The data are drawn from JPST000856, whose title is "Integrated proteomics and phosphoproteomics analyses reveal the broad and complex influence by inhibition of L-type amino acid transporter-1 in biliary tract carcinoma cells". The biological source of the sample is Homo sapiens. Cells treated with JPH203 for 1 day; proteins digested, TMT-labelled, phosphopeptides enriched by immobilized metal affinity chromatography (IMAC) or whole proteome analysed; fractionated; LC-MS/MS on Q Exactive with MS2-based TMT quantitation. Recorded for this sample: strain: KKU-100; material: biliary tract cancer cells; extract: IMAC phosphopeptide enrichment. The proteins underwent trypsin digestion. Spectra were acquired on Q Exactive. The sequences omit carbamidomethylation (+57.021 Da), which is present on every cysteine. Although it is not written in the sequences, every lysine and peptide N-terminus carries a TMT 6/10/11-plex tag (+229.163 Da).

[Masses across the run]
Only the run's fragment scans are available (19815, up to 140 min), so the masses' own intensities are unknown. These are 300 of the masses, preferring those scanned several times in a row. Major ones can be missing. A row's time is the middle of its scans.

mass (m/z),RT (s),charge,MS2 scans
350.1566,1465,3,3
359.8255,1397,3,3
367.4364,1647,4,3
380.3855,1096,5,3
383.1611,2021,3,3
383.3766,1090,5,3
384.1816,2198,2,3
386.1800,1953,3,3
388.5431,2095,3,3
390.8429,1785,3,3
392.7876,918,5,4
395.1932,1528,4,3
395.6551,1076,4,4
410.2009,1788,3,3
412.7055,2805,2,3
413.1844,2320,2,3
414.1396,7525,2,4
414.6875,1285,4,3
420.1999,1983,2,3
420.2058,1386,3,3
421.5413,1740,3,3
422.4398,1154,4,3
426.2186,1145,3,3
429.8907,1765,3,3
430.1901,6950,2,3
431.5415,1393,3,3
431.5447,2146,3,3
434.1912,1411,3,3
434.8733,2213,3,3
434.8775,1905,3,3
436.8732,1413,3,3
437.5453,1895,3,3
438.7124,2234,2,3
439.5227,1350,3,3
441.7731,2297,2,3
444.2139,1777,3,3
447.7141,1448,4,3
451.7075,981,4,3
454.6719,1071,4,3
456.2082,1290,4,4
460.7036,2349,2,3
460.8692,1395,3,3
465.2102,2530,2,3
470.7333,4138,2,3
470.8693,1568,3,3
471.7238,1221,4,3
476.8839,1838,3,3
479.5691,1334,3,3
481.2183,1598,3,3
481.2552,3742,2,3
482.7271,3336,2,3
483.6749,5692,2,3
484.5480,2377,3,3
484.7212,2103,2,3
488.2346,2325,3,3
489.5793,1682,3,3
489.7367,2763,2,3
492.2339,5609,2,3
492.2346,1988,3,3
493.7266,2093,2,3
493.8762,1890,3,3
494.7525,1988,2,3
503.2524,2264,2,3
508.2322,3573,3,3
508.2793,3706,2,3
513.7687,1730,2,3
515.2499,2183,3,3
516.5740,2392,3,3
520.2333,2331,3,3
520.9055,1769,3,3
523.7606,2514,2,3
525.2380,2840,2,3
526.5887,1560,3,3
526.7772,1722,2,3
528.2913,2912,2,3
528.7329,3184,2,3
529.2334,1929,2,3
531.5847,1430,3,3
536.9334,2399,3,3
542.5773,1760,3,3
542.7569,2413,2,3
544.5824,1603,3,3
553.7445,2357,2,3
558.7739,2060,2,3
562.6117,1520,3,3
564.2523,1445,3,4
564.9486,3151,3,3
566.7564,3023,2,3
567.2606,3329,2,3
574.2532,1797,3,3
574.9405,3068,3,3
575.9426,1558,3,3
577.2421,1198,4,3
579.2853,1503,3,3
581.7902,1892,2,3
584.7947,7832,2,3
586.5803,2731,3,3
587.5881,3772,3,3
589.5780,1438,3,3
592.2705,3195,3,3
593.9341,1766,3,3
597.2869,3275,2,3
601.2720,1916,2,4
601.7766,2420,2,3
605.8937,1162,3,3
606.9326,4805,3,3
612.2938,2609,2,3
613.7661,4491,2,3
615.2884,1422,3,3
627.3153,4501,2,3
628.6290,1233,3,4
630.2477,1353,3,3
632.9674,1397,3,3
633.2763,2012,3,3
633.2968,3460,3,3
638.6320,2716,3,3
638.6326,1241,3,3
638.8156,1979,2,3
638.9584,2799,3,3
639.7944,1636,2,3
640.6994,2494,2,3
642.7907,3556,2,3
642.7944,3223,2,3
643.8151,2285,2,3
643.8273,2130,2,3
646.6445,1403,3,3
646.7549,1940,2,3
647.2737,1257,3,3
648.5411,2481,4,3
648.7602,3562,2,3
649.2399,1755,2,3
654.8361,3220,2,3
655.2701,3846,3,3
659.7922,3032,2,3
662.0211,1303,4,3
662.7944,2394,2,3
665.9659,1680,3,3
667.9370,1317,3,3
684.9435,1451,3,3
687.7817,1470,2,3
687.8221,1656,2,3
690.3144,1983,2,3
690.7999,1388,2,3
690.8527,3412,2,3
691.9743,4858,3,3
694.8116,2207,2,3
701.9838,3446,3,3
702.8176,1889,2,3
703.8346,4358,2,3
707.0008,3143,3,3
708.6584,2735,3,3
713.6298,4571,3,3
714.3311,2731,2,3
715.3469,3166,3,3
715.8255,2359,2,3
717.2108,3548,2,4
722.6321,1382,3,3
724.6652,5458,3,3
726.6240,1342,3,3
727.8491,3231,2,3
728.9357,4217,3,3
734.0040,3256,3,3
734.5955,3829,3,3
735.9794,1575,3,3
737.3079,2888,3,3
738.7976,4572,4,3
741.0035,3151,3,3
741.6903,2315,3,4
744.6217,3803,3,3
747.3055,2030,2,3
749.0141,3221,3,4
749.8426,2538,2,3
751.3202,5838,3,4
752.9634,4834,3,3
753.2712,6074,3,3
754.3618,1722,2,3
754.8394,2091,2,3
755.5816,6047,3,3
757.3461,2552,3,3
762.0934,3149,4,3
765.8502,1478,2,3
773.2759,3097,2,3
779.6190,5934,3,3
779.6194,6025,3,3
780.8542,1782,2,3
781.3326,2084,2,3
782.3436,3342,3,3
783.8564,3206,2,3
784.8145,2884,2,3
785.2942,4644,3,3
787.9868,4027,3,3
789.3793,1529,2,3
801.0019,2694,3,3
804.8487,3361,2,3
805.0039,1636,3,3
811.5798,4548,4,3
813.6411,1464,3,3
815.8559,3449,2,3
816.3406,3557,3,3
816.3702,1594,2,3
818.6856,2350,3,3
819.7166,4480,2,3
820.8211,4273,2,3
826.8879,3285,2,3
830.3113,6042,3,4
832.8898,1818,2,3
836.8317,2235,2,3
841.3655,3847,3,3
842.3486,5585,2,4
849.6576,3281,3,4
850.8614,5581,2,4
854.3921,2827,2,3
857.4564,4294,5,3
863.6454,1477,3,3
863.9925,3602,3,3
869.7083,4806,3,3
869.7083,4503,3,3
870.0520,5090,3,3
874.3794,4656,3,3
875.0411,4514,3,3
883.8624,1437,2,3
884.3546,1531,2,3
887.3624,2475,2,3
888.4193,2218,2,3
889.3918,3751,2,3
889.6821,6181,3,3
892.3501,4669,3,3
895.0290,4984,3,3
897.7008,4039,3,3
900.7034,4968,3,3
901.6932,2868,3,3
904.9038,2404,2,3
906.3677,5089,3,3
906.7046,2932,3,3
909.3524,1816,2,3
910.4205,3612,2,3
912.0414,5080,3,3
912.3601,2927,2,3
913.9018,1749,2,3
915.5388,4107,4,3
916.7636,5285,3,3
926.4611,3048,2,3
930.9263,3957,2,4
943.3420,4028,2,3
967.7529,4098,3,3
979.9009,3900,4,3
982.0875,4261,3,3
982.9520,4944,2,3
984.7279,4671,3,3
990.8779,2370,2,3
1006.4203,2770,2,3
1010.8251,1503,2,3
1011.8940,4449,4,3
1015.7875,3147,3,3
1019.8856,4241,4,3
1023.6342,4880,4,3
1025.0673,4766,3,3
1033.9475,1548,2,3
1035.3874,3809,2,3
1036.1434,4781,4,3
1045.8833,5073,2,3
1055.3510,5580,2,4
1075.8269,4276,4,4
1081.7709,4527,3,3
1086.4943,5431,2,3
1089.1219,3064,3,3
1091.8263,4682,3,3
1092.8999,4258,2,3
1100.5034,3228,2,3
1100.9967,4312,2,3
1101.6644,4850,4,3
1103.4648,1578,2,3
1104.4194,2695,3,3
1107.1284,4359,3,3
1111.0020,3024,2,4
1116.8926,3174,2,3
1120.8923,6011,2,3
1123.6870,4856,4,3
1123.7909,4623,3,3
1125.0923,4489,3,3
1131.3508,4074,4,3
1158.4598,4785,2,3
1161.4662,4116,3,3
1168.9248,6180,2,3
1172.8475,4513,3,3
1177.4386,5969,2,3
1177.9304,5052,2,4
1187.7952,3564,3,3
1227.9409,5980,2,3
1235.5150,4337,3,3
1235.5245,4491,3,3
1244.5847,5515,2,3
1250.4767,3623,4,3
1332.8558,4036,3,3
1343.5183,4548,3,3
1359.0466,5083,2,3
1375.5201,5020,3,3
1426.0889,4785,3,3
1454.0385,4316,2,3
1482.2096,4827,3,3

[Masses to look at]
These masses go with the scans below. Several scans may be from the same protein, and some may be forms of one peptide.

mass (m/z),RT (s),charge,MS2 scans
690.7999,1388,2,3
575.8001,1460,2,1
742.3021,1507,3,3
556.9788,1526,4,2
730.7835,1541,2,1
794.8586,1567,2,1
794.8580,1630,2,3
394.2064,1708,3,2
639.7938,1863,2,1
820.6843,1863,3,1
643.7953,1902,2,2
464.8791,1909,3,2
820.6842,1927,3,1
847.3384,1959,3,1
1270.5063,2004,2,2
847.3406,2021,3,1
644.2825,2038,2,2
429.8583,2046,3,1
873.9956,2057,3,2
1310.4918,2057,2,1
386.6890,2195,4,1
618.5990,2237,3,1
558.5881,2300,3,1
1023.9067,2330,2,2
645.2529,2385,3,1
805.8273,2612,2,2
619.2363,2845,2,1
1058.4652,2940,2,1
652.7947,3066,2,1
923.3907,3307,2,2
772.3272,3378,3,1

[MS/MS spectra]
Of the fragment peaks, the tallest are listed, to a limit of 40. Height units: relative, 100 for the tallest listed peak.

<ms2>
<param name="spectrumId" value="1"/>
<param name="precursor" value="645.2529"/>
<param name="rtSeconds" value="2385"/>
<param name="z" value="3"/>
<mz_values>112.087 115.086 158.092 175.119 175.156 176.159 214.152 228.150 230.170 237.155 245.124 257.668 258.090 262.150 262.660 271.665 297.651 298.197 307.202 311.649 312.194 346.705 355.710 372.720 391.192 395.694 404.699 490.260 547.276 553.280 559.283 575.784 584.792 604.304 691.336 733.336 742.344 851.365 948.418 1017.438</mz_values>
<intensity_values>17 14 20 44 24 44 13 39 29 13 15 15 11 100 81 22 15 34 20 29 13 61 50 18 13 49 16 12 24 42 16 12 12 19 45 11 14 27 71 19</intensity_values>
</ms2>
Peak annotations: y1+ +R at 175.12; y2+ +S at 262.15; y3+ +E at 391.19; y4+ +V at 490.26; y5+ +N at 604.30; y6+ +S at 691.34; y7+ +C at 851.37; y8+ +P at 948.42; y1-NH3+ at 158.09; y2-NH3+ at 245.12; y9-H3PO4+ at 1017.44; b2-H3PO4++ at 228.15; b3-H3PO4++ at 311.65; PC internal at 258.09; R-NH3 immonium at 112.09; cleaved tag at 230.17
Call: S[Phospho]RS[Phospho]VS[Phospho]PCSNVESR (prob. 0.98)

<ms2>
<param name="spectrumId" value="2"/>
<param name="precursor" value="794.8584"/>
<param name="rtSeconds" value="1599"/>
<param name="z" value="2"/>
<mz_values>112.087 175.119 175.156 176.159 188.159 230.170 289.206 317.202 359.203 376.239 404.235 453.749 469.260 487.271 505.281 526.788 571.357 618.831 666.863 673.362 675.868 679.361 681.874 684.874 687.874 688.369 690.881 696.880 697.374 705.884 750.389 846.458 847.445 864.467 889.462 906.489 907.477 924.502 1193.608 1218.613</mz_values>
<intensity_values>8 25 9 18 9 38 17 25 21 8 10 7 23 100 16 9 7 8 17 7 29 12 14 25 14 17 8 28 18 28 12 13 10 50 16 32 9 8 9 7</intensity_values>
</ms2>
Peak annotations: y1+ +R at 175.12; y3+ +PS at 359.20; b1+ +S at 317.20; b2+ +S at 404.24; y8-H3PO4+ at 906.49; y8-H3PO4++ at 453.75; b3-H3PO4+ at 487.27; a1+ at 289.21; a2+ at 376.24; R-NH3 immonium at 112.09; cleaved tag at 230.17
Call: SST[Phospho]PPRQS[Phospho]PSR (prob. 0.85); or SST[Phospho]PPRQSPS[Phospho]R (prob. 0.10)

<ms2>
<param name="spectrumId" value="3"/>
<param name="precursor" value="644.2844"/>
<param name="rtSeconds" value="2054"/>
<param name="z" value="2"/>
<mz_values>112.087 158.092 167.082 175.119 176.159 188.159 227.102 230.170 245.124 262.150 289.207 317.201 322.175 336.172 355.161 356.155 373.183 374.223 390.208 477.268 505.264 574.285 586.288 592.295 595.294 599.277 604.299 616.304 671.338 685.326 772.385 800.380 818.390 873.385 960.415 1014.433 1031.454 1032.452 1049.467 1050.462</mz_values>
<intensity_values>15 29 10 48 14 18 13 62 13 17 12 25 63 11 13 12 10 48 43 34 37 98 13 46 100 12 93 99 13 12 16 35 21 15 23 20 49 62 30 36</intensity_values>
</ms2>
Peak annotations: y1+ +R at 175.12; y2+ +S at 262.15; y3+ +Q at 390.21; y5+ +PE at 616.30; b1+ +S at 317.20; b2+ +G at 374.22; b3+ +M at 505.26; y1-NH3+ at 158.09; y2-NH3+ at 245.12; y3-NH3+ at 373.18; y5-NH3+ at 599.28; y6-H3PO4+ at 685.33; y8-H3PO4+ at 873.39; b4-H3PO4+ at 574.29; b5-H3PO4+ at 671.34; b6-H3PO4+ at 800.38; a1+ at 289.21; a3+ at 477.27; precursor-H3PO4++ at 595.29; PE internal at 227.10; PEQ internal at 355.16; R-NH3 immonium at 112.09; cleaved tag at 230.17
Call: SGMS[Phospho]PEQSR (prob. 0.99)

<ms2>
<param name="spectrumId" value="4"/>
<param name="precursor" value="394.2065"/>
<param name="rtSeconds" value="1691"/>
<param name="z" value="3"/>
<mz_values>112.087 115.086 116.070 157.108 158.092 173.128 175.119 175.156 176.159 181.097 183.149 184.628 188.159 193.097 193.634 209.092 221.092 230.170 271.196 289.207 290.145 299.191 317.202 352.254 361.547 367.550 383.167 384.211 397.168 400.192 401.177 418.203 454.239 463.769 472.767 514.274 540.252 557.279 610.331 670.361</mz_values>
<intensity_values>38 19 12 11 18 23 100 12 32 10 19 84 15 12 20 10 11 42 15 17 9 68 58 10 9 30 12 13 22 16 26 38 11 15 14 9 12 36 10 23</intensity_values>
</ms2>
Peak annotations: y1+ +R at 175.12; y2+ +D at 290.15; y3+ +Q at 418.20; b1+ +S[Phospho] at 397.17; y1-H2O+ at 157.11; y1-NH3+ at 158.09; y3-H2O+ at 400.19; y3-NH3+ at 401.18; y4-NH3+ at 557.28; y5-NH3+ at 670.36; y6-NH3++ at 384.21; precursor-H3PO4+++ at 361.55; PIRQD internal at 610.33; R-NH3 immonium at 112.09; cleaved tag at 230.17
Call: S[Phospho]PIRQDR (prob. 0.99)

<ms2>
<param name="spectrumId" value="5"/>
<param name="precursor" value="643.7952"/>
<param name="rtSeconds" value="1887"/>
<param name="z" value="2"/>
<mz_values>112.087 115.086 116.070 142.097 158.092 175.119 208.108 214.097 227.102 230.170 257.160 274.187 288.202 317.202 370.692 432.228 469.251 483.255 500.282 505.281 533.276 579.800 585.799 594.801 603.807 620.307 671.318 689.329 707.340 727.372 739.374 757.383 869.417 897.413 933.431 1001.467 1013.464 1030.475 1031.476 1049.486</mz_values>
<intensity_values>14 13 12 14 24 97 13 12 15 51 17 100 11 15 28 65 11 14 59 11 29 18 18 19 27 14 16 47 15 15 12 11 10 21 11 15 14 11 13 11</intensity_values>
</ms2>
Peak annotations: y1+ +R at 175.12; y2+ +V at 274.19; y4+ +PE at 500.28; b1+ +S at 317.20; b2+ +D at 432.23; b3+ +T at 533.28; b4+ +S at 620.31; y1-NH3+ at 158.09; y2-NH3+ at 257.16; y4-NH3+ at 483.26; y7-H3PO4+ at 757.38; b5-H3PO4+ at 689.33; a3+ at 505.28; precursor-H3PO4++ at 594.80; PE internal at 227.10; R-NH3 immonium at 112.09; cleaved tag at 230.17
Call: SDTSS[Phospho]PEVR (prob. 0.98)

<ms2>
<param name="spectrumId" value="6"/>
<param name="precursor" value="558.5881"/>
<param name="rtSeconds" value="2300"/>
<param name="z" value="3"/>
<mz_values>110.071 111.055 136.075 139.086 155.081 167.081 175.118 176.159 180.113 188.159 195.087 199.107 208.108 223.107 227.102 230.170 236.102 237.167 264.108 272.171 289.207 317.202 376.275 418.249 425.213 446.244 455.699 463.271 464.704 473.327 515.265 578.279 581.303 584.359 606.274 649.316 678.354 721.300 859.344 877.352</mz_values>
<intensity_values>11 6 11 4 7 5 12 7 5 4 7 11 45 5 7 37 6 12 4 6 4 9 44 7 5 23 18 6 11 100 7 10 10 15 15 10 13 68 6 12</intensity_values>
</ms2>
Peak annotations: y1+ +K at 376.28; y2+ +P at 473.33; y2++ at 237.17; b1+ +S at 317.20; b2+ +E at 446.24; b3+ +C at 606.27; b4+ +D at 721.30; y3-H2O+ at 584.36; b6-H3PO4+ at 877.35; a1+ at 289.21; a2+ at 418.25; a3+ at 578.28; PE-CO internal at 199.11; PE internal at 227.10; cleaved tag at 230.17
Call: SECDSS[Phospho]PEPK (prob. 0.90); or SECDS[Phospho]SPEPK (prob. 0.10)

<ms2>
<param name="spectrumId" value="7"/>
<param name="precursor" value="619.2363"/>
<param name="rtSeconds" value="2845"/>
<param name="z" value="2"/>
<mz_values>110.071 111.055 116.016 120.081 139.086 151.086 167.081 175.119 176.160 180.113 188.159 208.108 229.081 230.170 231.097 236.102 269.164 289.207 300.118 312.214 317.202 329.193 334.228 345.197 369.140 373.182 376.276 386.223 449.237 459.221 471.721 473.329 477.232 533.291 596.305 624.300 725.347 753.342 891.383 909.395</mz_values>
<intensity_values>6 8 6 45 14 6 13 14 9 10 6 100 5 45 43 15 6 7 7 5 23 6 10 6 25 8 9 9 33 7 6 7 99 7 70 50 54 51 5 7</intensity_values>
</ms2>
Peak annotations: y2+ +PD at 231.10; b1+ +S at 317.20; b2+ +C at 477.23; b3+ +F at 624.30; b4+ +E at 753.34; y3-H3PO4+ at 300.12; b2-H2O+ at 459.22; b6-H3PO4+ at 909.40; a1+ at 289.21; a2+ at 449.24; a3+ at 596.31; a4+ at 725.35; F immonium at 120.08; cleaved tag at 230.17
Call: SCFESS[Phospho]PD (prob. 0.98)

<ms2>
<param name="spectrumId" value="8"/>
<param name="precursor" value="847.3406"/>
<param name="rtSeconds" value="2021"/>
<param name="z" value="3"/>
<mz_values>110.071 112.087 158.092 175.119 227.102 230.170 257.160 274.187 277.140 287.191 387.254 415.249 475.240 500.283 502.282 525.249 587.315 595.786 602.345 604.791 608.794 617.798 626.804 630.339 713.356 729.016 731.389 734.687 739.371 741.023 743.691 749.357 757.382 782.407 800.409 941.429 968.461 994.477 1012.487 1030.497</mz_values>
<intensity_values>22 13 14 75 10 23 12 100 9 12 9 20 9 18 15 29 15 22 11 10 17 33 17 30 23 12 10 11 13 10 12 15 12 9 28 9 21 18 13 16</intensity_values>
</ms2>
Relative to scan 5, the neutral mass is about 1253.42 Da heavier. The peaks in common include scan 5's y1+, y2+ and y4+.
Peak annotations: y1+ +R at 175.12; y2+ +V at 274.19; y4+ +PE at 500.28; y5+ +S at 587.32; b1+ +G at 287.19; b2+ +Q at 415.25; b3+ +S at 502.28; b4+ +Q at 630.34; b5+ +T at 731.39; y1-NH3+ at 158.09; y2-NH3+ at 257.16; y7-H3PO4+ at 757.38; b6-H3PO4+ at 800.41; b8-H3PO4+ at 1012.49; a2+ at 387.25; a4+ at 602.35; PE internal at 227.10; H immonium at 110.07; R-NH3 immonium at 112.09; cleaved tag at 230.17
Call: GQSQTS[Phospho]PDHRS[Phospho]DTS[Phospho]SPEVR (prob. 0.60); or GQSQTS[Phospho]PDHRS[Phospho]DT[Phospho]SSPEVR (prob. 0.20); or GQSQTS[Phospho]PDHRS[Phospho]DTSS[Phospho]PEVR (prob. 0.15)

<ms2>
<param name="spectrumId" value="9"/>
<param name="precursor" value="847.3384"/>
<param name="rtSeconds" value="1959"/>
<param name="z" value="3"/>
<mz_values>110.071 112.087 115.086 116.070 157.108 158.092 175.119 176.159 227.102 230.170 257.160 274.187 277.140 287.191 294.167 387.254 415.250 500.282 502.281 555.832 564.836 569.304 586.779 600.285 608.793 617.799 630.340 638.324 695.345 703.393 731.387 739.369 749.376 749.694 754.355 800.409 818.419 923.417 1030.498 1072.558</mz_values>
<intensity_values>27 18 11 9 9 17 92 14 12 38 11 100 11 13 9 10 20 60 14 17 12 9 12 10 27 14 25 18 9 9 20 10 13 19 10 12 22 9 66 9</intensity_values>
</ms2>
Compared with scan 5, this peptide measures about 1253.42 Da heavier. Shared peaks include that scan's y1+, y2+ and y4+.
Peak annotations: y1+ +R at 175.12; y2+ +V at 274.19; y4+ +PE at 500.28; b1+ +G at 287.19; b2+ +Q at 415.25; b3+ +S at 502.28; b4+ +Q at 630.34; b5+ +T at 731.39; b6+ +S at 818.42; b8+ +PD at 1030.50; y1-H2O+ at 157.11; y1-NH3+ at 158.09; y2-NH3+ at 257.16; y5-H3PO4+ at 569.30; b6-H2O+ at 800.41; b12-H3PO4++ at 754.36; a2+ at 387.25; a5+ at 703.39; PE internal at 227.10; HR internal at 294.17; H immonium at 110.07; R-NH3 immonium at 112.09; cleaved tag at 230.17
Call: GQSQTSPDHRS[Phospho]DTS[Phospho]S[Phospho]PEVR (prob. 0.60); or GQSQTSPDHRS[Phospho]DT[Phospho]SS[Phospho]PEVR (prob. 0.30)

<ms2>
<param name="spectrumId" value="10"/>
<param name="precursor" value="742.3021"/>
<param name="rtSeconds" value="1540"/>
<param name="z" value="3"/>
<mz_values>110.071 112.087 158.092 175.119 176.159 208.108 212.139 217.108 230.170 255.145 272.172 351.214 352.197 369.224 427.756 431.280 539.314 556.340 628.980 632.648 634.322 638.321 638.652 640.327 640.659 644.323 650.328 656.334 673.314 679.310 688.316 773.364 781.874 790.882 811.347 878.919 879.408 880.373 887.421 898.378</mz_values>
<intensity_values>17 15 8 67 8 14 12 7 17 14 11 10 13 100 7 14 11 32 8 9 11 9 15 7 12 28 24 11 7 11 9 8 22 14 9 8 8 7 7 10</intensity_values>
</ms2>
Peak annotations: y1+ +R at 175.12; y2+ +P at 272.17; y3+ +P at 369.22; y1-NH3+ at 158.09; y2-NH3+ at 255.15; y3-H2O+ at 351.21; y3-NH3+ at 352.20; b3-H3PO4+ at 556.34; H immonium at 110.07; R-NH3 immonium at 112.09; cleaved tag at 230.17
Call: SRT[Phospho]PS[Phospho]RHSCSGSS[Phospho]PPR (prob. 0.10); or SRT[Phospho]PSRHS[Phospho]CSGSS[Phospho]PPR (prob. 0.10); or SRT[Phospho]PSRHSCS[Phospho]GSS[Phospho]PPR (prob. 0.10); or SRT[Phospho]PSRHSCSGS[Phospho]S[Phospho]PPR (prob. 0.05); or anything else (prob. 0.65)

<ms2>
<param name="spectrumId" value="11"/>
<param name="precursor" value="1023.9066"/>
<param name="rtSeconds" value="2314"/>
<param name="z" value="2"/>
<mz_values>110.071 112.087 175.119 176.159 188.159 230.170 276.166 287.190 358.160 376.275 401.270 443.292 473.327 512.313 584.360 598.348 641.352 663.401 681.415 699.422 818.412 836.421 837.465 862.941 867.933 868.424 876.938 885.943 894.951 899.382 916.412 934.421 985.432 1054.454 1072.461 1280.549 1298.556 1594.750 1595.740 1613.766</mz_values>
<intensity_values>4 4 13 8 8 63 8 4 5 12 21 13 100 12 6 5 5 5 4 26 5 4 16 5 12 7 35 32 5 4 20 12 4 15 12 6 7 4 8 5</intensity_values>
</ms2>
Peak annotations: y1+ +K at 376.28; y2+ +P at 473.33; y4+ +PE at 699.42; b1+ +G at 287.19; b2+ +R at 443.29; y3-H2O+ at 584.36; y4-H2O+ at 681.42; b3-H3PO4+ at 512.31; b4-H3PO4+ at 641.35; b6-H3PO4+ at 916.41; R-NH3 immonium at 112.09; cleaved tag at 230.17
Call: GRS[Phospho]ECDS[Phospho]S[Phospho]PEPK (prob. 0.95)

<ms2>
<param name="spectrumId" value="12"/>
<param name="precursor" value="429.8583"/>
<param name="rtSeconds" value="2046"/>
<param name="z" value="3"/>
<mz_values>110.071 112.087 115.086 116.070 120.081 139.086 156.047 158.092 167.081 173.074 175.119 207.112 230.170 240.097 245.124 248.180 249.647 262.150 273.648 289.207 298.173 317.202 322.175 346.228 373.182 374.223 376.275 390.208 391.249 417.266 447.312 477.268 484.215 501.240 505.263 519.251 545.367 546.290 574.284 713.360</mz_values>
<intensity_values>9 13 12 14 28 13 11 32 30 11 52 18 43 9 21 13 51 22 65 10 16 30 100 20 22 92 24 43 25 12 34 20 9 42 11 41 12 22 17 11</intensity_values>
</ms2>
The same neutral mass as scan 3, in a different charge state and at about the same time. Shared peaks include that scan's b1+, b2+, b3+, y1+, y2+ and y3+.
Peak annotations: y1+ +R at 175.12; y2+ +S at 262.15; y3+ +Q at 390.21; y4+ +E at 519.25; b1+ +S at 317.20; b2+ +G at 374.22; b3+ +M at 505.26; y1-NH3+ at 158.09; y2-NH3+ at 245.12; y3-NH3+ at 373.18; y4-H2O+ at 501.24; b4-H3PO4+ at 574.28; a1+ at 289.21; a2+ at 346.23; a3+ at 477.27; R-NH3 immonium at 112.09; cleaved tag at 230.17
Call: SGMS[Phospho]PEQSR (prob. 0.99)

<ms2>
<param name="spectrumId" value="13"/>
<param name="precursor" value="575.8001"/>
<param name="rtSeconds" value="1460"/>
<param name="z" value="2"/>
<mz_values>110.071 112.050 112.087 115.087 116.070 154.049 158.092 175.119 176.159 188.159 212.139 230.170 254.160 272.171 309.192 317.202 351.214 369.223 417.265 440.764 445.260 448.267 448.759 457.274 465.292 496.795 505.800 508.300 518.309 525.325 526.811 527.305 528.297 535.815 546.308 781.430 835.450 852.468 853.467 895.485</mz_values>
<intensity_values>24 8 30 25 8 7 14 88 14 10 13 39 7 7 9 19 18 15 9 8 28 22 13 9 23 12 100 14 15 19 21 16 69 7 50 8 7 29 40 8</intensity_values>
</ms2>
Peak annotations: y1+ +R at 175.12; y4+ +PPR at 525.33; b1+ +S at 317.20; b2+ +Q at 445.26; y1-NH3+ at 158.09; y4-NH3+ at 508.30; b3-H3PO4+ at 528.30; a2+ at 417.27; precursor-H3PO4++ at 526.81; PPR internal at 351.21; R-NH3 immonium at 112.09; cleaved tag at 230.17
Call: SQT[Phospho]PPRR (prob. 0.95)

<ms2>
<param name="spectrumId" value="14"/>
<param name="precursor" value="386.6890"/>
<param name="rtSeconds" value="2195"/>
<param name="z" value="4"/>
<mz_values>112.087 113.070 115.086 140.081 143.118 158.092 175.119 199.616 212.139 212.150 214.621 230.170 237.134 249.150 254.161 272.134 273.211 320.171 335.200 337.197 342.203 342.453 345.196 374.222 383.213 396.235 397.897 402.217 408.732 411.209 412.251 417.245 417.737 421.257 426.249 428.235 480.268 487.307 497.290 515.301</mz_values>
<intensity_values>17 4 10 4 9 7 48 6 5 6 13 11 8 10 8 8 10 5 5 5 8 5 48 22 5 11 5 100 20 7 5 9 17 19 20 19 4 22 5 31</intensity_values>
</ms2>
Peak annotations: y1+ +R at 175.12; b1+ +D at 345.20; b2+ +G at 402.22; b3+ +L at 515.30; y1-NH3+ at 158.09; y4-H3PO4++ at 249.15; b3-H2O+ at 497.29; b6-H3PO4++ at 426.25; a2+ at 374.22; a3+ at 487.31; PR internal at 254.16; R-NH3 immonium at 112.09; cleaved tag at 230.17
Call: DGLPRT[Phospho]PS[Phospho]RR (prob. 0.99)

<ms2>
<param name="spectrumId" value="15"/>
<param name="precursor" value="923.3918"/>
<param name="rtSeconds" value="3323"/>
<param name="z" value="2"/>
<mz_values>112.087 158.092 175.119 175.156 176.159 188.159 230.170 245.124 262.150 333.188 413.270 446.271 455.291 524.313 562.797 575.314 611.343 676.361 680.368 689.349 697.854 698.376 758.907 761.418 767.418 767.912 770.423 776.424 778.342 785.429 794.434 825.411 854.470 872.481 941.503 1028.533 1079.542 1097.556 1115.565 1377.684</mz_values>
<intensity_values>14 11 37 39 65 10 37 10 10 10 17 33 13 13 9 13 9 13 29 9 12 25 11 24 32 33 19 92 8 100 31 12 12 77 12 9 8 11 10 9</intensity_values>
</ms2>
Peak annotations: y1+ +R at 175.12; y2+ +S at 262.15; y3+ +A at 333.19; y4+ +L at 446.27; y5+ +E at 575.31; y6+ +T at 676.36; y8+ +PV at 872.48; y1-NH3+ at 158.09; y2-NH3+ at 245.12; y8-H2O+ at 854.47; y9-H3PO4+ at 941.50; y10-H3PO4+ at 1028.53; b2-H3PO4+ at 455.29; PVTELA internal at 611.34; R-NH3 immonium at 112.09; cleaved tag at 230.17
Call: S[Phospho]RS[Phospho]SS[Phospho]PVTELASR (prob. 0.70); or S[Phospho]RSS[Phospho]S[Phospho]PVTELASR (prob. 0.25)

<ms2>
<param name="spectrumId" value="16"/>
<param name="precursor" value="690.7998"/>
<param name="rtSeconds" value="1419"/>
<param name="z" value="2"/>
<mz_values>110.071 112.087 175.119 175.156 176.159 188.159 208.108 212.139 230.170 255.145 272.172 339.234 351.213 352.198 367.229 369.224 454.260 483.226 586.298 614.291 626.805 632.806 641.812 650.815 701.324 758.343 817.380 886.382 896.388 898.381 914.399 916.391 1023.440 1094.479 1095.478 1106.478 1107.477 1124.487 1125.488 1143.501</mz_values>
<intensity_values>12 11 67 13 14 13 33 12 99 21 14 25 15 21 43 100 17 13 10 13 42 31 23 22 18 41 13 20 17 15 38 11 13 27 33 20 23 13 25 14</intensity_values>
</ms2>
Peak annotations: y1+ +R at 175.12; y2+ +P at 272.17; y3+ +P at 369.22; b1+ +H at 367.23; b2+ +S at 454.26; b3+ +C at 614.29; b4+ +S at 701.32; b5+ +G at 758.34; y2-NH3+ at 255.15; y3-H2O+ at 351.21; y3-NH3+ at 352.20; y9-H3PO4+ at 916.39; b7-H3PO4+ at 914.40; a1+ at 339.23; a3+ at 586.30; precursor-H3PO4++ at 641.81; H immonium at 110.07; R-NH3 immonium at 112.09; cleaved tag at 230.17
Call: HSCSGSS[Phospho]PPR (prob. 0.95)

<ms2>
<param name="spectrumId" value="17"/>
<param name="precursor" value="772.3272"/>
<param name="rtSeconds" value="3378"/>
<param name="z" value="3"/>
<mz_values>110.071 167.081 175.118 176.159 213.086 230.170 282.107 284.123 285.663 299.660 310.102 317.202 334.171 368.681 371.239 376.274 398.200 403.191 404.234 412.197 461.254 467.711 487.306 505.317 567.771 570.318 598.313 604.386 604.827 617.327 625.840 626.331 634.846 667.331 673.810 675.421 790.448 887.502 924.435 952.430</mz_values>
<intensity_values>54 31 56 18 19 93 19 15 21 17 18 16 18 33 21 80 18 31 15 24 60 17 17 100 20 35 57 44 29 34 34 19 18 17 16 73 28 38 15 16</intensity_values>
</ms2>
Peak annotations: y1+ +K at 376.27; y2+ +E at 505.32; y3+ +V at 604.39; y4+ +A at 675.42; y5+ +D at 790.45; y6+ +P at 887.50; b1+ +S at 317.20; b2+ +S at 404.23; b3+ +G at 461.25; b4+ +H at 598.31; b4++ at 299.66; y2-H2O+ at 487.31; b5-H3PO4+ at 667.33; b5-H3PO4++ at 334.17; a4+ at 570.32; PD internal at 213.09; PDA internal at 284.12; H immonium at 110.07; cleaved tag at 230.17
Call: SSGHS[Phospho]SS[Phospho]ELS[Phospho]PDAVEK (prob. 0.50); or SSGHS[Phospho]S[Phospho]SELS[Phospho]PDAVEK (prob. 0.35); or SSGHS[Phospho]S[Phospho]S[Phospho]ELSPDAVEK (prob. 0.05); or SSGHSS[Phospho]S[Phospho]ELS[Phospho]PDAVEK (prob. 0.05)

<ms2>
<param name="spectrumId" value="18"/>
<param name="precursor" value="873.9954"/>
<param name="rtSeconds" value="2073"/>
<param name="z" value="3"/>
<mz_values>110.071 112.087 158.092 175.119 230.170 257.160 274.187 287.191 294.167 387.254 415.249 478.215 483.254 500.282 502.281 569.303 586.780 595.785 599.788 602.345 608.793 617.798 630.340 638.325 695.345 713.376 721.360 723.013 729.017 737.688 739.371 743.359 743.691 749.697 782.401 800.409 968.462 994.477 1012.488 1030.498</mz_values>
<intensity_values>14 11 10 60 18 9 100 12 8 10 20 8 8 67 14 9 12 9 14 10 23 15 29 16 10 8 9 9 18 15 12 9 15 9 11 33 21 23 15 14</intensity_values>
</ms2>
Peak annotations: y1+ +R at 175.12; y2+ +V at 274.19; y4+ +PE at 500.28; b1+ +G at 287.19; b2+ +Q at 415.25; b3+ +S at 502.28; b4+ +Q at 630.34; b8+ at 1030.50; y1-NH3+ at 158.09; y2-NH3+ at 257.16; y4-NH3+ at 483.25; y5-H3PO4+ at 569.30; b5-H2O+ at 713.38; b6-H2O+ at 800.41; b8-H2O+ at 1012.49; a2+ at 387.25; a4+ at 602.35; HR internal at 294.17; H immonium at 110.07; R-NH3 immonium at 112.09; cleaved tag at 230.17
Call: GQSQTSPDHRS[Phospho]DT[Phospho]S[Phospho]S[Phospho]PEVR (prob. 0.35); or GQSQTS[Phospho]PDHRS[Phospho]DTS[Phospho]S[Phospho]PEVR (prob. 0.15); or GQSQTS[Phospho]PDHRS[Phospho]DT[Phospho]SS[Phospho]PEVR (prob. 0.15); or GQSQTS[Phospho]PDHRSDT[Phospho]S[Phospho]S[Phospho]PEVR (prob. 0.10); or anything else (prob. 0.25)

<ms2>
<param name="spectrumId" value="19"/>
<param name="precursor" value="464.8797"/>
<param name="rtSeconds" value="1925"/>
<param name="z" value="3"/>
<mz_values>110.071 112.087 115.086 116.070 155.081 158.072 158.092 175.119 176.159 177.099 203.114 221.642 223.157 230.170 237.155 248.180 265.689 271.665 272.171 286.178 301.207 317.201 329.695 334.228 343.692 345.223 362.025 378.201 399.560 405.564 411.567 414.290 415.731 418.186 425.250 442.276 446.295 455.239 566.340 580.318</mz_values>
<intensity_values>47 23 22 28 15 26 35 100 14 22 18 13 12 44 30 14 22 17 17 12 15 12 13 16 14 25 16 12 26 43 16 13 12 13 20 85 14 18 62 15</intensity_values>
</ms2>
Peak annotations: y1+ +R at 175.12; y3+ +GL at 345.22; y4+ +P at 442.28; y4++ at 221.64; b1+ +S at 317.20; b2++ +R at 237.16; y1-NH3+ at 158.09; y4-NH3+ at 425.25; b3-H3PO4++ at 271.67; b5-H3PO4++ at 343.69; R-NH3 immonium at 112.09; cleaved tag at 230.17
Call: SRS[Phospho]GSS[Phospho]PGLR (prob. 0.75); or SRSGS[Phospho]S[Phospho]PGLR (prob. 0.15)

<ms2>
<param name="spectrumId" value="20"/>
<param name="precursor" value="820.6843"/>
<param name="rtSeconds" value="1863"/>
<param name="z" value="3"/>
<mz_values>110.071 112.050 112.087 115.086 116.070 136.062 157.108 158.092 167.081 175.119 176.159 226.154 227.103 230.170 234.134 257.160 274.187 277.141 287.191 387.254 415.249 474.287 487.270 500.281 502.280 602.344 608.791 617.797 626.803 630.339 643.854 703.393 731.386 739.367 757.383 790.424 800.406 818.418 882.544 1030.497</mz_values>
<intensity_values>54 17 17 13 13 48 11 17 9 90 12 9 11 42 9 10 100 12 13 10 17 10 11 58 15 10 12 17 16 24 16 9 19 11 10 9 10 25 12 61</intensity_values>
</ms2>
Compared with scan 5, this peptide measures about 1173.46 Da heavier. Shared peaks include scan 5's y1+, y2+ and y4+.
Peak annotations: y1+ +R at 175.12; y2+ +V at 274.19; y4+ +PE at 500.28; b1+ +G at 287.19; b2+ +Q at 415.25; b3+ +S at 502.28; b4+ +Q at 630.34; b5+ +T at 731.39; b6+ +S at 818.42; b8+ +PD at 1030.50; y1-H2O+ at 157.11; y1-NH3+ at 158.09; y2-NH3+ at 257.16; y7-H3PO4+ at 757.38; b6-H2O+ at 800.41; a2+ at 387.25; a3+ at 474.29; a4+ at 602.34; a5+ at 703.39; a6+ at 790.42; PE internal at 227.10; H immonium at 110.07; R-NH3 immonium at 112.09; cleaved tag at 230.17
Call: GQSQTSPDHRS[Phospho]DTSS[Phospho]PEVR (prob. 0.70); or GQSQTSPDHRS[Phospho]DTS[Phospho]SPEVR (prob. 0.10); or GQSQTSPDHRS[Phospho]DT[Phospho]SSPEVR (prob. 0.05)

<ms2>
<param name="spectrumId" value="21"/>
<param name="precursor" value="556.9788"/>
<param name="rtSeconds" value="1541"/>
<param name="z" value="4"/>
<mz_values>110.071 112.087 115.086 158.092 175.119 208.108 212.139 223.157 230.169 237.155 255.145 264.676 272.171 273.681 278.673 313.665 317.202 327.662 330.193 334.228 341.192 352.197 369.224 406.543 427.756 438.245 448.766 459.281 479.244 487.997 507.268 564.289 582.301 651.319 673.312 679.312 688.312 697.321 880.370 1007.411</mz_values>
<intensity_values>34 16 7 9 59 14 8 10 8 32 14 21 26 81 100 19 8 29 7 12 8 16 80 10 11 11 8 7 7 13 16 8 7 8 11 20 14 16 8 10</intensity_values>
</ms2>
Peak annotations: y1+ +R at 175.12; y2+ +P at 272.17; y3+ +P at 369.22; b1+ +S at 317.20; b2++ +R at 237.16; b3++ +T[Phospho] at 327.66; y1-NH3+ at 158.09; y2-NH3+ at 255.15; y3-NH3+ at 352.20; y4-H3PO4+ at 438.25; y6-H3PO4+ at 582.30; b3-H3PO4++ at 278.67; b6-H3PO4++ at 448.77; PSR internal at 341.19; H immonium at 110.07; R-NH3 immonium at 112.09; cleaved tag at 230.17
Call: SRT[Phospho]PSRHSCS[Phospho]GSS[Phospho]PPR (prob. 0.40); or SRT[Phospho]PSRHS[Phospho]CSGSS[Phospho]PPR (prob. 0.40); or anything else (prob. 0.20)

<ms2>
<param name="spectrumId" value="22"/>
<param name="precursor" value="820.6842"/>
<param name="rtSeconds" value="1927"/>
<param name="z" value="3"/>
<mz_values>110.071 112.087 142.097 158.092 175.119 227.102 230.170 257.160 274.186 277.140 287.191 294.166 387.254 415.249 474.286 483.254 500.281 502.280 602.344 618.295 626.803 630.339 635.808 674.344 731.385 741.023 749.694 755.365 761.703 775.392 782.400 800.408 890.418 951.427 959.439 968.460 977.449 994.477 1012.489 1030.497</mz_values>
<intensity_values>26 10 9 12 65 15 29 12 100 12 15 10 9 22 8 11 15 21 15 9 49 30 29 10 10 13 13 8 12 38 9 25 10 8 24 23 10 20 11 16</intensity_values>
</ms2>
Compared with scan 5, the neutral mass is about 1173.45 Da heavier. Shared peaks include scan 5's y1+, y2+ and y4+.
Peak annotations: y1+ +R at 175.12; y2+ +V at 274.19; y4+ +PE at 500.28; y6+ +SS at 674.34; y7+ +T at 775.39; y8+ +D at 890.42; b1+ +G at 287.19; b2+ +Q at 415.25; b3+ +S at 502.28; b4+ +Q at 630.34; b5+ +T at 731.39; y1-NH3+ at 158.09; y2-NH3+ at 257.16; y4-NH3+ at 483.25; y9-H3PO4+ at 959.44; y11-H3PO4++ at 626.80; b6-H3PO4+ at 800.41; b8-H3PO4+ at 1012.49; a2+ at 387.25; a3+ at 474.29; a4+ at 602.34; PE internal at 227.10; HR internal at 294.17; H immonium at 110.07; R-NH3 immonium at 112.09; cleaved tag at 230.17
Call: GQSQTS[Phospho]PDHRS[Phospho]DTSSPEVR (prob. 0.98)

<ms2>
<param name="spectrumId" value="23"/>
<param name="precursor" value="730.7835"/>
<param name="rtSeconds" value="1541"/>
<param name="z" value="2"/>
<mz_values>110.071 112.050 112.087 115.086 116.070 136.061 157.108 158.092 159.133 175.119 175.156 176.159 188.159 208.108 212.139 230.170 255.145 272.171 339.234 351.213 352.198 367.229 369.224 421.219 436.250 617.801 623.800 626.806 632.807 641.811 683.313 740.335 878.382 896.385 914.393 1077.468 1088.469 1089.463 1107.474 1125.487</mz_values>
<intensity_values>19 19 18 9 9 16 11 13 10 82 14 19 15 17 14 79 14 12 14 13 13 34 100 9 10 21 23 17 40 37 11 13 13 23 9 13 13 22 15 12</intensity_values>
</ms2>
Compared with scan 16, this peptide measures about 79.97 Da heavier. The peaks in common include scan 16's b1+, y1+, y2+ and y3+.
Peak annotations: y1+ +R at 175.12; y2+ +P at 272.17; y3+ +P at 369.22; b1+ +H at 367.23; y1-H2O+ at 157.11; y1-NH3+ at 158.09; y2-NH3+ at 255.15; y3-H2O+ at 351.21; y3-NH3+ at 352.20; b2-H3PO4+ at 436.25; b4-H3PO4+ at 683.31; b5-H3PO4+ at 740.34; a1+ at 339.23; H immonium at 110.07; R-NH3 immonium at 112.09; cleaved tag at 230.17
Call: HS[Phospho]CSGSS[Phospho]PPR (prob. 0.60); or HSCS[Phospho]GSS[Phospho]PPR (prob. 0.25); or HS[Phospho]CSGS[Phospho]SPPR (prob. 0.05); or HSCSGS[Phospho]S[Phospho]PPR (prob. 0.05)

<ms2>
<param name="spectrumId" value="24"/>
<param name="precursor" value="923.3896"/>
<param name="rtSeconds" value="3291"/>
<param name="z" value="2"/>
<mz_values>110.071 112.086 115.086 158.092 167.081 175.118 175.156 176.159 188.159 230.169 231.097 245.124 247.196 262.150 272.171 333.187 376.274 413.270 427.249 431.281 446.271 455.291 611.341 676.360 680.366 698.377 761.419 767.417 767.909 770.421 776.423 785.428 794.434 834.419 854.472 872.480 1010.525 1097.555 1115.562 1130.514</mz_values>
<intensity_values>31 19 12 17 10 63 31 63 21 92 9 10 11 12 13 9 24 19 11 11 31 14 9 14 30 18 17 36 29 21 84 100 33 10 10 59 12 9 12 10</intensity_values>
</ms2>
Peak annotations: y1+ +R at 175.12; y2+ +S at 262.15; y3+ +A at 333.19; y4+ +L at 446.27; y6+ +TE at 676.36; y8+ +PV at 872.48; y1-NH3+ at 158.09; y2-NH3+ at 245.12; y8-H2O+ at 854.47; b2-H3PO4+ at 455.29; PVTELA internal at 611.34; R-NH3 immonium at 112.09; cleaved tag at 230.17
Call: S[Phospho]RSS[Phospho]S[Phospho]PVTELASR (prob. 0.45); or S[Phospho]RS[Phospho]SS[Phospho]PVTELASR (prob. 0.40); or SRS[Phospho]S[Phospho]S[Phospho]PVTELASR (prob. 0.10)

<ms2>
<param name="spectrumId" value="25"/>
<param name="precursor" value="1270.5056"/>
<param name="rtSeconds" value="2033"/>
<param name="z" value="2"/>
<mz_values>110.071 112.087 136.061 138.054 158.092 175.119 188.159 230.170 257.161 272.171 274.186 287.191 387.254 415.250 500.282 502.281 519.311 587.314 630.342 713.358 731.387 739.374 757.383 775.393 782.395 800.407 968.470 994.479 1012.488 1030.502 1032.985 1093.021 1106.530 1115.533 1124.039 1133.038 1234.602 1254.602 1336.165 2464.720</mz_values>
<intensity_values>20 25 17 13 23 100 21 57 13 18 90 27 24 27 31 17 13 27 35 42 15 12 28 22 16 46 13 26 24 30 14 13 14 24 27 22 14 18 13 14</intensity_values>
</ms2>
Against scan 22, this peptide measures about 79.97 Da heavier. The peaks in common include scan 22's b1+, b2+, b3+, b4+, b5+, y1+, y2+ and y4+.
Peak annotations: y1+ +R at 175.12; y2+ +V at 274.19; y4+ +PE at 500.28; y5+ +S at 587.31; b1+ +G at 287.19; b2+ +Q at 415.25; b3+ +S at 502.28; b4+ +Q at 630.34; b5+ +T at 731.39; y1-NH3+ at 158.09; y2-NH3+ at 257.16; y7-H3PO4+ at 757.38; b6-H3PO4+ at 800.41; b8-H3PO4+ at 1012.49; a2+ at 387.25; H immonium at 110.07; R-NH3 immonium at 112.09; cleaved tag at 230.17
Call: GQSQTS[Phospho]PDHRS[Phospho]DTS[Phospho]SPEVR (prob. 0.60); or GQSQTS[Phospho]PDHRS[Phospho]DT[Phospho]SSPEVR (prob. 0.15); or GQSQTS[Phospho]PDHRS[Phospho]DTSS[Phospho]PEVR (prob. 0.15)

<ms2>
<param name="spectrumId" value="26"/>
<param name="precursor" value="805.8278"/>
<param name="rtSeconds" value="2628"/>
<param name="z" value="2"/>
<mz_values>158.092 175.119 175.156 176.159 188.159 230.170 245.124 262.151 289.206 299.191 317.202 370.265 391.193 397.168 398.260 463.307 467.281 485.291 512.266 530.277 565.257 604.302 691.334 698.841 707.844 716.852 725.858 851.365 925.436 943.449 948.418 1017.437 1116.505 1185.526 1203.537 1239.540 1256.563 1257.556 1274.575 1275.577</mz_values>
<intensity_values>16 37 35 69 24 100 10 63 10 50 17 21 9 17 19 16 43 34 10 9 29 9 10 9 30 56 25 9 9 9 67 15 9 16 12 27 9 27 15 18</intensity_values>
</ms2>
Against scan 1, this peptide measures about 323.10 Da lighter. Shared peaks include that scan's y1+, y2+, y3+, y5+, y6+, y7+ and y8+.
Peak annotations: y1+ +R at 175.12; y2+ +S at 262.15; y3+ +E at 391.19; y5+ +NV at 604.30; y6+ +S at 691.33; y7+ +C at 851.37; y8+ +P at 948.42; b1+ +S[Phospho] at 397.17; y1-NH3+ at 158.09; y2-NH3+ at 245.12; y9-H3PO4+ at 1017.44; y10-H3PO4+ at 1116.51; b2-H3PO4+ at 398.26; b3-H3PO4+ at 565.26; cleaved tag at 230.17
Call: S[Phospho]VS[Phospho]PCSNVESR (prob. 0.99)

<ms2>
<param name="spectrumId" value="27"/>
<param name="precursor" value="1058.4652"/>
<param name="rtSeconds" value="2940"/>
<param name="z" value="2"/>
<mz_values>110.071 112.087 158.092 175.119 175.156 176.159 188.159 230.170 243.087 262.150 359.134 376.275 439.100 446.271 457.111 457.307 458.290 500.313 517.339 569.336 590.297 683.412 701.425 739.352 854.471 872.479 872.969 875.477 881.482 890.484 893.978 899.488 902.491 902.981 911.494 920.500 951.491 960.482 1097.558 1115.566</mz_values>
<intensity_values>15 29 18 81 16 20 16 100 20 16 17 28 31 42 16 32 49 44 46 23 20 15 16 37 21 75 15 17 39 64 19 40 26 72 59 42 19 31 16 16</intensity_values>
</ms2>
Peak annotations: y1+ +R at 175.12; y2+ +S at 262.15; y4+ +LA at 446.27; y8+ at 872.48; b3+ +GGR at 500.31; y1-NH3+ at 158.09; y8-H2O+ at 854.47; b4-H3PO4+ at 569.34; R-NH3 immonium at 112.09; cleaved tag at 230.17
Call: GGRS[Phospho]RSS[Phospho]S[Phospho]PVTELASR (prob. 0.30); or GGRSRS[Phospho]S[Phospho]S[Phospho]PVTELASR (prob. 0.25); or GGRS[Phospho]RS[Phospho]SS[Phospho]PVTELASR (prob. 0.20); or anything else (prob. 0.25)

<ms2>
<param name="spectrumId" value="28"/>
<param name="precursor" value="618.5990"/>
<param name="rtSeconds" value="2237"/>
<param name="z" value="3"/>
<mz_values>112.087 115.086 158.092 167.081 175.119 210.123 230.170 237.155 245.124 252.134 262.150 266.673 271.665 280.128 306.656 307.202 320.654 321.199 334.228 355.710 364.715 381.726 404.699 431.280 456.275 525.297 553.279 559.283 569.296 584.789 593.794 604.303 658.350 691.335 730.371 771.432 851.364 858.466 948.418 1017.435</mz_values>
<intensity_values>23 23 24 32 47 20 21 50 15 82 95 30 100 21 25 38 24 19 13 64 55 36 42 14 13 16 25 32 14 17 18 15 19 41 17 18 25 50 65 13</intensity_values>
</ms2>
Relative to scan 1, the neutral mass is about 79.96 Da lighter. The peaks in common include scan 1's y1+, y2+, y5+, y6+, y7+ and y8+.
Peak annotations: y1+ +R at 175.12; y2+ +S at 262.15; y5+ +NVE at 604.30; y6+ +S at 691.34; y7+ +C at 851.36; y8+ +P at 948.42; b2++ +SR at 237.16; b3++ +S[Phospho] at 320.65; y1-NH3+ at 158.09; y2-NH3+ at 245.12; y9-H3PO4+ at 1017.44; b2-NH3+ at 456.28; b3-H3PO4++ at 271.67; b4-H3PO4++ at 321.20; b5-H3PO4++ at 404.70; R-NH3 immonium at 112.09; cleaved tag at 230.17
Call: SRS[Phospho]VS[Phospho]PCSNVESR (prob. 0.99)

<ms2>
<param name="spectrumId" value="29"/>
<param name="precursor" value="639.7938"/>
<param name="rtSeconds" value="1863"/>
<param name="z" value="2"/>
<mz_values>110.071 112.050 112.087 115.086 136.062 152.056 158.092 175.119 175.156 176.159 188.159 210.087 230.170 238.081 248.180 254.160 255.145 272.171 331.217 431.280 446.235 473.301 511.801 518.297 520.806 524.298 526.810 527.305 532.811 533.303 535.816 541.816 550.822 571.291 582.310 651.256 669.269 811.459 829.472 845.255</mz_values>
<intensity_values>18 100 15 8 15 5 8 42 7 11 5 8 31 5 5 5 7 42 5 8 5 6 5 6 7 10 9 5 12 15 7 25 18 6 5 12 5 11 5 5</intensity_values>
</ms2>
Peak annotations: y1+ +R at 175.12; y2+ +P at 272.17; b2+ +SR at 473.30; y1-NH3+ at 158.09; y2-H2O+ at 254.16; y2-NH3+ at 255.15; R-NH3 immonium at 112.09; cleaved tag at 230.17
Call: SRS[Phospho]LSS[Phospho]PR (prob. 0.25); or SRSLS[Phospho]S[Phospho]PR (prob. 0.20); or S[Phospho]RSLSS[Phospho]PR (prob. 0.05); or anything else (prob. 0.50)

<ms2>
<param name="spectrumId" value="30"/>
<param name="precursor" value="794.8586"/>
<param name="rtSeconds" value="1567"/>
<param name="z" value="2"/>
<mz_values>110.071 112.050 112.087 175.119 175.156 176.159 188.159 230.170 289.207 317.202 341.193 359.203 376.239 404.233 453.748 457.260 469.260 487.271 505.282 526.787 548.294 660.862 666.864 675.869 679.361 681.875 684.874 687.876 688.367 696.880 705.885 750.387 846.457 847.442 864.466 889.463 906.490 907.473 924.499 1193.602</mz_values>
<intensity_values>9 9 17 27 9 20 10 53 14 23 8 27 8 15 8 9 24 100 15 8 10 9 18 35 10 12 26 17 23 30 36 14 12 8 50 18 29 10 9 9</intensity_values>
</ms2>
The same precursor as scan 2. A modification may sit on another residue here, which would move the fragments between the two sites. The peaks in common include scan 2's b1+, b2+ and y1+.
Peak annotations: y1+ +R at 175.12; b1+ +S at 317.20; b2+ +S at 404.23; y3-H3PO4+ at 341.19; y8-H3PO4+ at 906.49; y8-H3PO4++ at 453.75; b3-H3PO4+ at 487.27; b8-H3PO4++ at 526.79; a1+ at 289.21; a2+ at 376.24; R-NH3 immonium at 112.09; cleaved tag at 230.17
Call: SST[Phospho]PPRQSPS[Phospho]R (prob. 0.60); or SST[Phospho]PPRQS[Phospho]PSR (prob. 0.25); or SSTPPRQS[Phospho]PS[Phospho]R (prob. 0.15)

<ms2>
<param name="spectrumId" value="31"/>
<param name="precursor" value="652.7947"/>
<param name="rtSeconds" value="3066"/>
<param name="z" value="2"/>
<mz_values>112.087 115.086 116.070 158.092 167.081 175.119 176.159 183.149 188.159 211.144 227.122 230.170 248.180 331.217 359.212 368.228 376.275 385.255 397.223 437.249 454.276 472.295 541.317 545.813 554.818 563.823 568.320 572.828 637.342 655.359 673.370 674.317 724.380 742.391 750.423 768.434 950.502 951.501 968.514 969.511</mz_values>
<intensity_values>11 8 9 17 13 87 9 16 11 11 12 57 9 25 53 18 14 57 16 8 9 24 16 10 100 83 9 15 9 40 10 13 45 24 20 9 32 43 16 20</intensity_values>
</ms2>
Peak annotations: y1+ +R at 175.12; y3+ +PL at 385.26; b1+ +E at 359.21; b2+ +L at 472.30; y1-NH3+ at 158.09; y3-NH3+ at 368.23; y4-H3PO4+ at 454.28; y5-H3PO4+ at 568.32; b3-H3PO4+ at 541.32; b4-H3PO4+ at 655.36; a1+ at 331.22; R-NH3 immonium at 112.09; cleaved tag at 230.17
Call: ELS[Phospho]NS[Phospho]PLR (prob. 0.99)

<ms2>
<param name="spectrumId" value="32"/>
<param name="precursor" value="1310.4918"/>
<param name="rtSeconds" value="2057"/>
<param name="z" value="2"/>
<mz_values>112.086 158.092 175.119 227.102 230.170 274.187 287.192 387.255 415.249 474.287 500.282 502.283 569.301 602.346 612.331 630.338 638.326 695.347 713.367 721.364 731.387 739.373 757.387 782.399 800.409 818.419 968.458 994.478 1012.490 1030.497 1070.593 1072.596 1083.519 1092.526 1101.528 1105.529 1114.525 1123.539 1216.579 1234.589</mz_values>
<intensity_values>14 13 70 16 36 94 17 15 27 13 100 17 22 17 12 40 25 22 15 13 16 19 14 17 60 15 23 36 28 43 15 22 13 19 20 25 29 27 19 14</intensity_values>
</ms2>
Against scan 22, the neutral mass is about 159.94 Da heavier. The peaks in common include that scan's b1+, b2+, b3+, b4+, b5+, y1+, y2+ and y4+.
Peak annotations: y1+ +R at 175.12; y2+ +V at 274.19; y4+ +PE at 500.28; b1+ +G at 287.19; b2+ +Q at 415.25; b3+ +S at 502.28; b4+ +Q at 630.34; b5+ +T at 731.39; b6+ +S at 818.42; b8+ +PD at 1030.50; y1-NH3+ at 158.09; y5-H3PO4+ at 569.30; b4-H2O+ at 612.33; b6-H2O+ at 800.41; b8-H2O+ at 1012.49; a2+ at 387.26; a3+ at 474.29; a4+ at 602.35; PE internal at 227.10; R-NH3 immonium at 112.09; cleaved tag at 230.17
Call: GQSQTSPDHRS[Phospho]DT[Phospho]S[Phospho]S[Phospho]PEVR (prob. 0.60); or anything else (prob. 0.40)

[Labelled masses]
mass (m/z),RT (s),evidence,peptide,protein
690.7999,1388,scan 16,HSCSGSS[Phospho]PPR,SRRM2
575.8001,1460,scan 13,SQT[Phospho]PPRR,SRRM2
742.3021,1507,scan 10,SRT[Phospho]PS[Phospho]RHSCSGSS[Phospho]PPR (only a guess),"SRRM2, if the peptide is right"
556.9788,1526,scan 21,SRT[Phospho]PSRHSCS[Phospho]GSS[Phospho]PPR (only a guess),"SRRM2, if the peptide is right"
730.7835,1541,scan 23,HS[Phospho]CSGSS[Phospho]PPR (site uncertain),SRRM2
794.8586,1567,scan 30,SST[Phospho]PPRQSPS[Phospho]R (site uncertain),SRRM2
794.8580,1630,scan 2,SST[Phospho]PPRQS[Phospho]PSR (site uncertain),SRRM2
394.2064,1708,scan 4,S[Phospho]PIRQDR,SRRM2
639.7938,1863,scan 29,SRS[Phospho]LSS[Phospho]PR (only a guess),"SRRM2, if the peptide is right"
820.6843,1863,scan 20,GQSQTSPDHRS[Phospho]DTSS[Phospho]PEVR (site uncertain),SRRM2
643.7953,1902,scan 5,SDTSS[Phospho]PEVR,SRRM2
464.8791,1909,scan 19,SRS[Phospho]GSS[Phospho]PGLR (site uncertain),SRRM2
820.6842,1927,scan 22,GQSQTS[Phospho]PDHRS[Phospho]DTSSPEVR,SRRM2
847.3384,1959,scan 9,GQSQTSPDHRS[Phospho]DTS[Phospho]S[Phospho]PEVR (site uncertain),SRRM2
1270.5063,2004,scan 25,GQSQTS[Phospho]PDHRS[Phospho]DTS[Phospho]SPEVR (site uncertain),SRRM2
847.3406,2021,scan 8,GQSQTS[Phospho]PDHRS[Phospho]DTS[Phospho]SPEVR (site uncertain),SRRM2
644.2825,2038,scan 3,SGMS[Phospho]PEQSR,SRRM2
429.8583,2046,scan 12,SGMS[Phospho]PEQSR,SRRM2
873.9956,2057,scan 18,GQSQTSPDHRS[Phospho]DT[Phospho]S[Phospho]S[Phospho]PEVR (only a guess),"SRRM2, if the peptide is right"
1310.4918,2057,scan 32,GQSQTSPDHRS[Phospho]DT[Phospho]S[Phospho]S[Phospho]PEVR (uncertain),"SRRM2, if the peptide is right"
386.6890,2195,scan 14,DGLPRT[Phospho]PS[Phospho]RR,SRRM2
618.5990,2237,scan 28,SRS[Phospho]VS[Phospho]PCSNVESR,SRRM2
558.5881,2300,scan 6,SECDSS[Phospho]PEPK (site uncertain),SRRM2
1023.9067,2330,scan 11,GRS[Phospho]ECDS[Phospho]S[Phospho]PEPK,SRRM2
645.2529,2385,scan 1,S[Phospho]RS[Phospho]VS[Phospho]PCSNVESR,SRRM2
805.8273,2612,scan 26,S[Phospho]VS[Phospho]PCSNVESR,SRRM2
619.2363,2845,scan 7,SCFESS[Phospho]PD,SRRM2
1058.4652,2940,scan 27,GGRS[Phospho]RSS[Phospho]S[Phospho]PVTELASR (only a guess),"SRRM2, if the peptide is right"
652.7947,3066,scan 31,ELS[Phospho]NS[Phospho]PLR,SRRM2
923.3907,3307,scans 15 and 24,S[Phospho]RS[Phospho]SS[Phospho]PVTELASR (site uncertain),SRRM2
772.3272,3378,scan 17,SSGHS[Phospho]SS[Phospho]ELS[Phospho]PDAVEK (site uncertain),SRRM2

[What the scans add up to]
- Scans 1, 2, 3, 4, 5, 6, 7, 8, 9, 11, 12, 13, 14, 15, 16, 17, 19, 20, 22, 23, 24, 25, 26, 28, 30 and 31: 17 peptides of Serine/arginine repetitive matrix protein 2 (SRRM2, Q9UQ35). These scans cover residues 790-796, 871-878, 889-898, 901-911, 950-962, 1059-1077, 1099-1118, 1129-1137, 1316-1323, 1378-1393, 1429-1448 and 1476-1487 of its 2752 residues. Scans 10, 18, 21, 27, 29 and 32 may belong here too.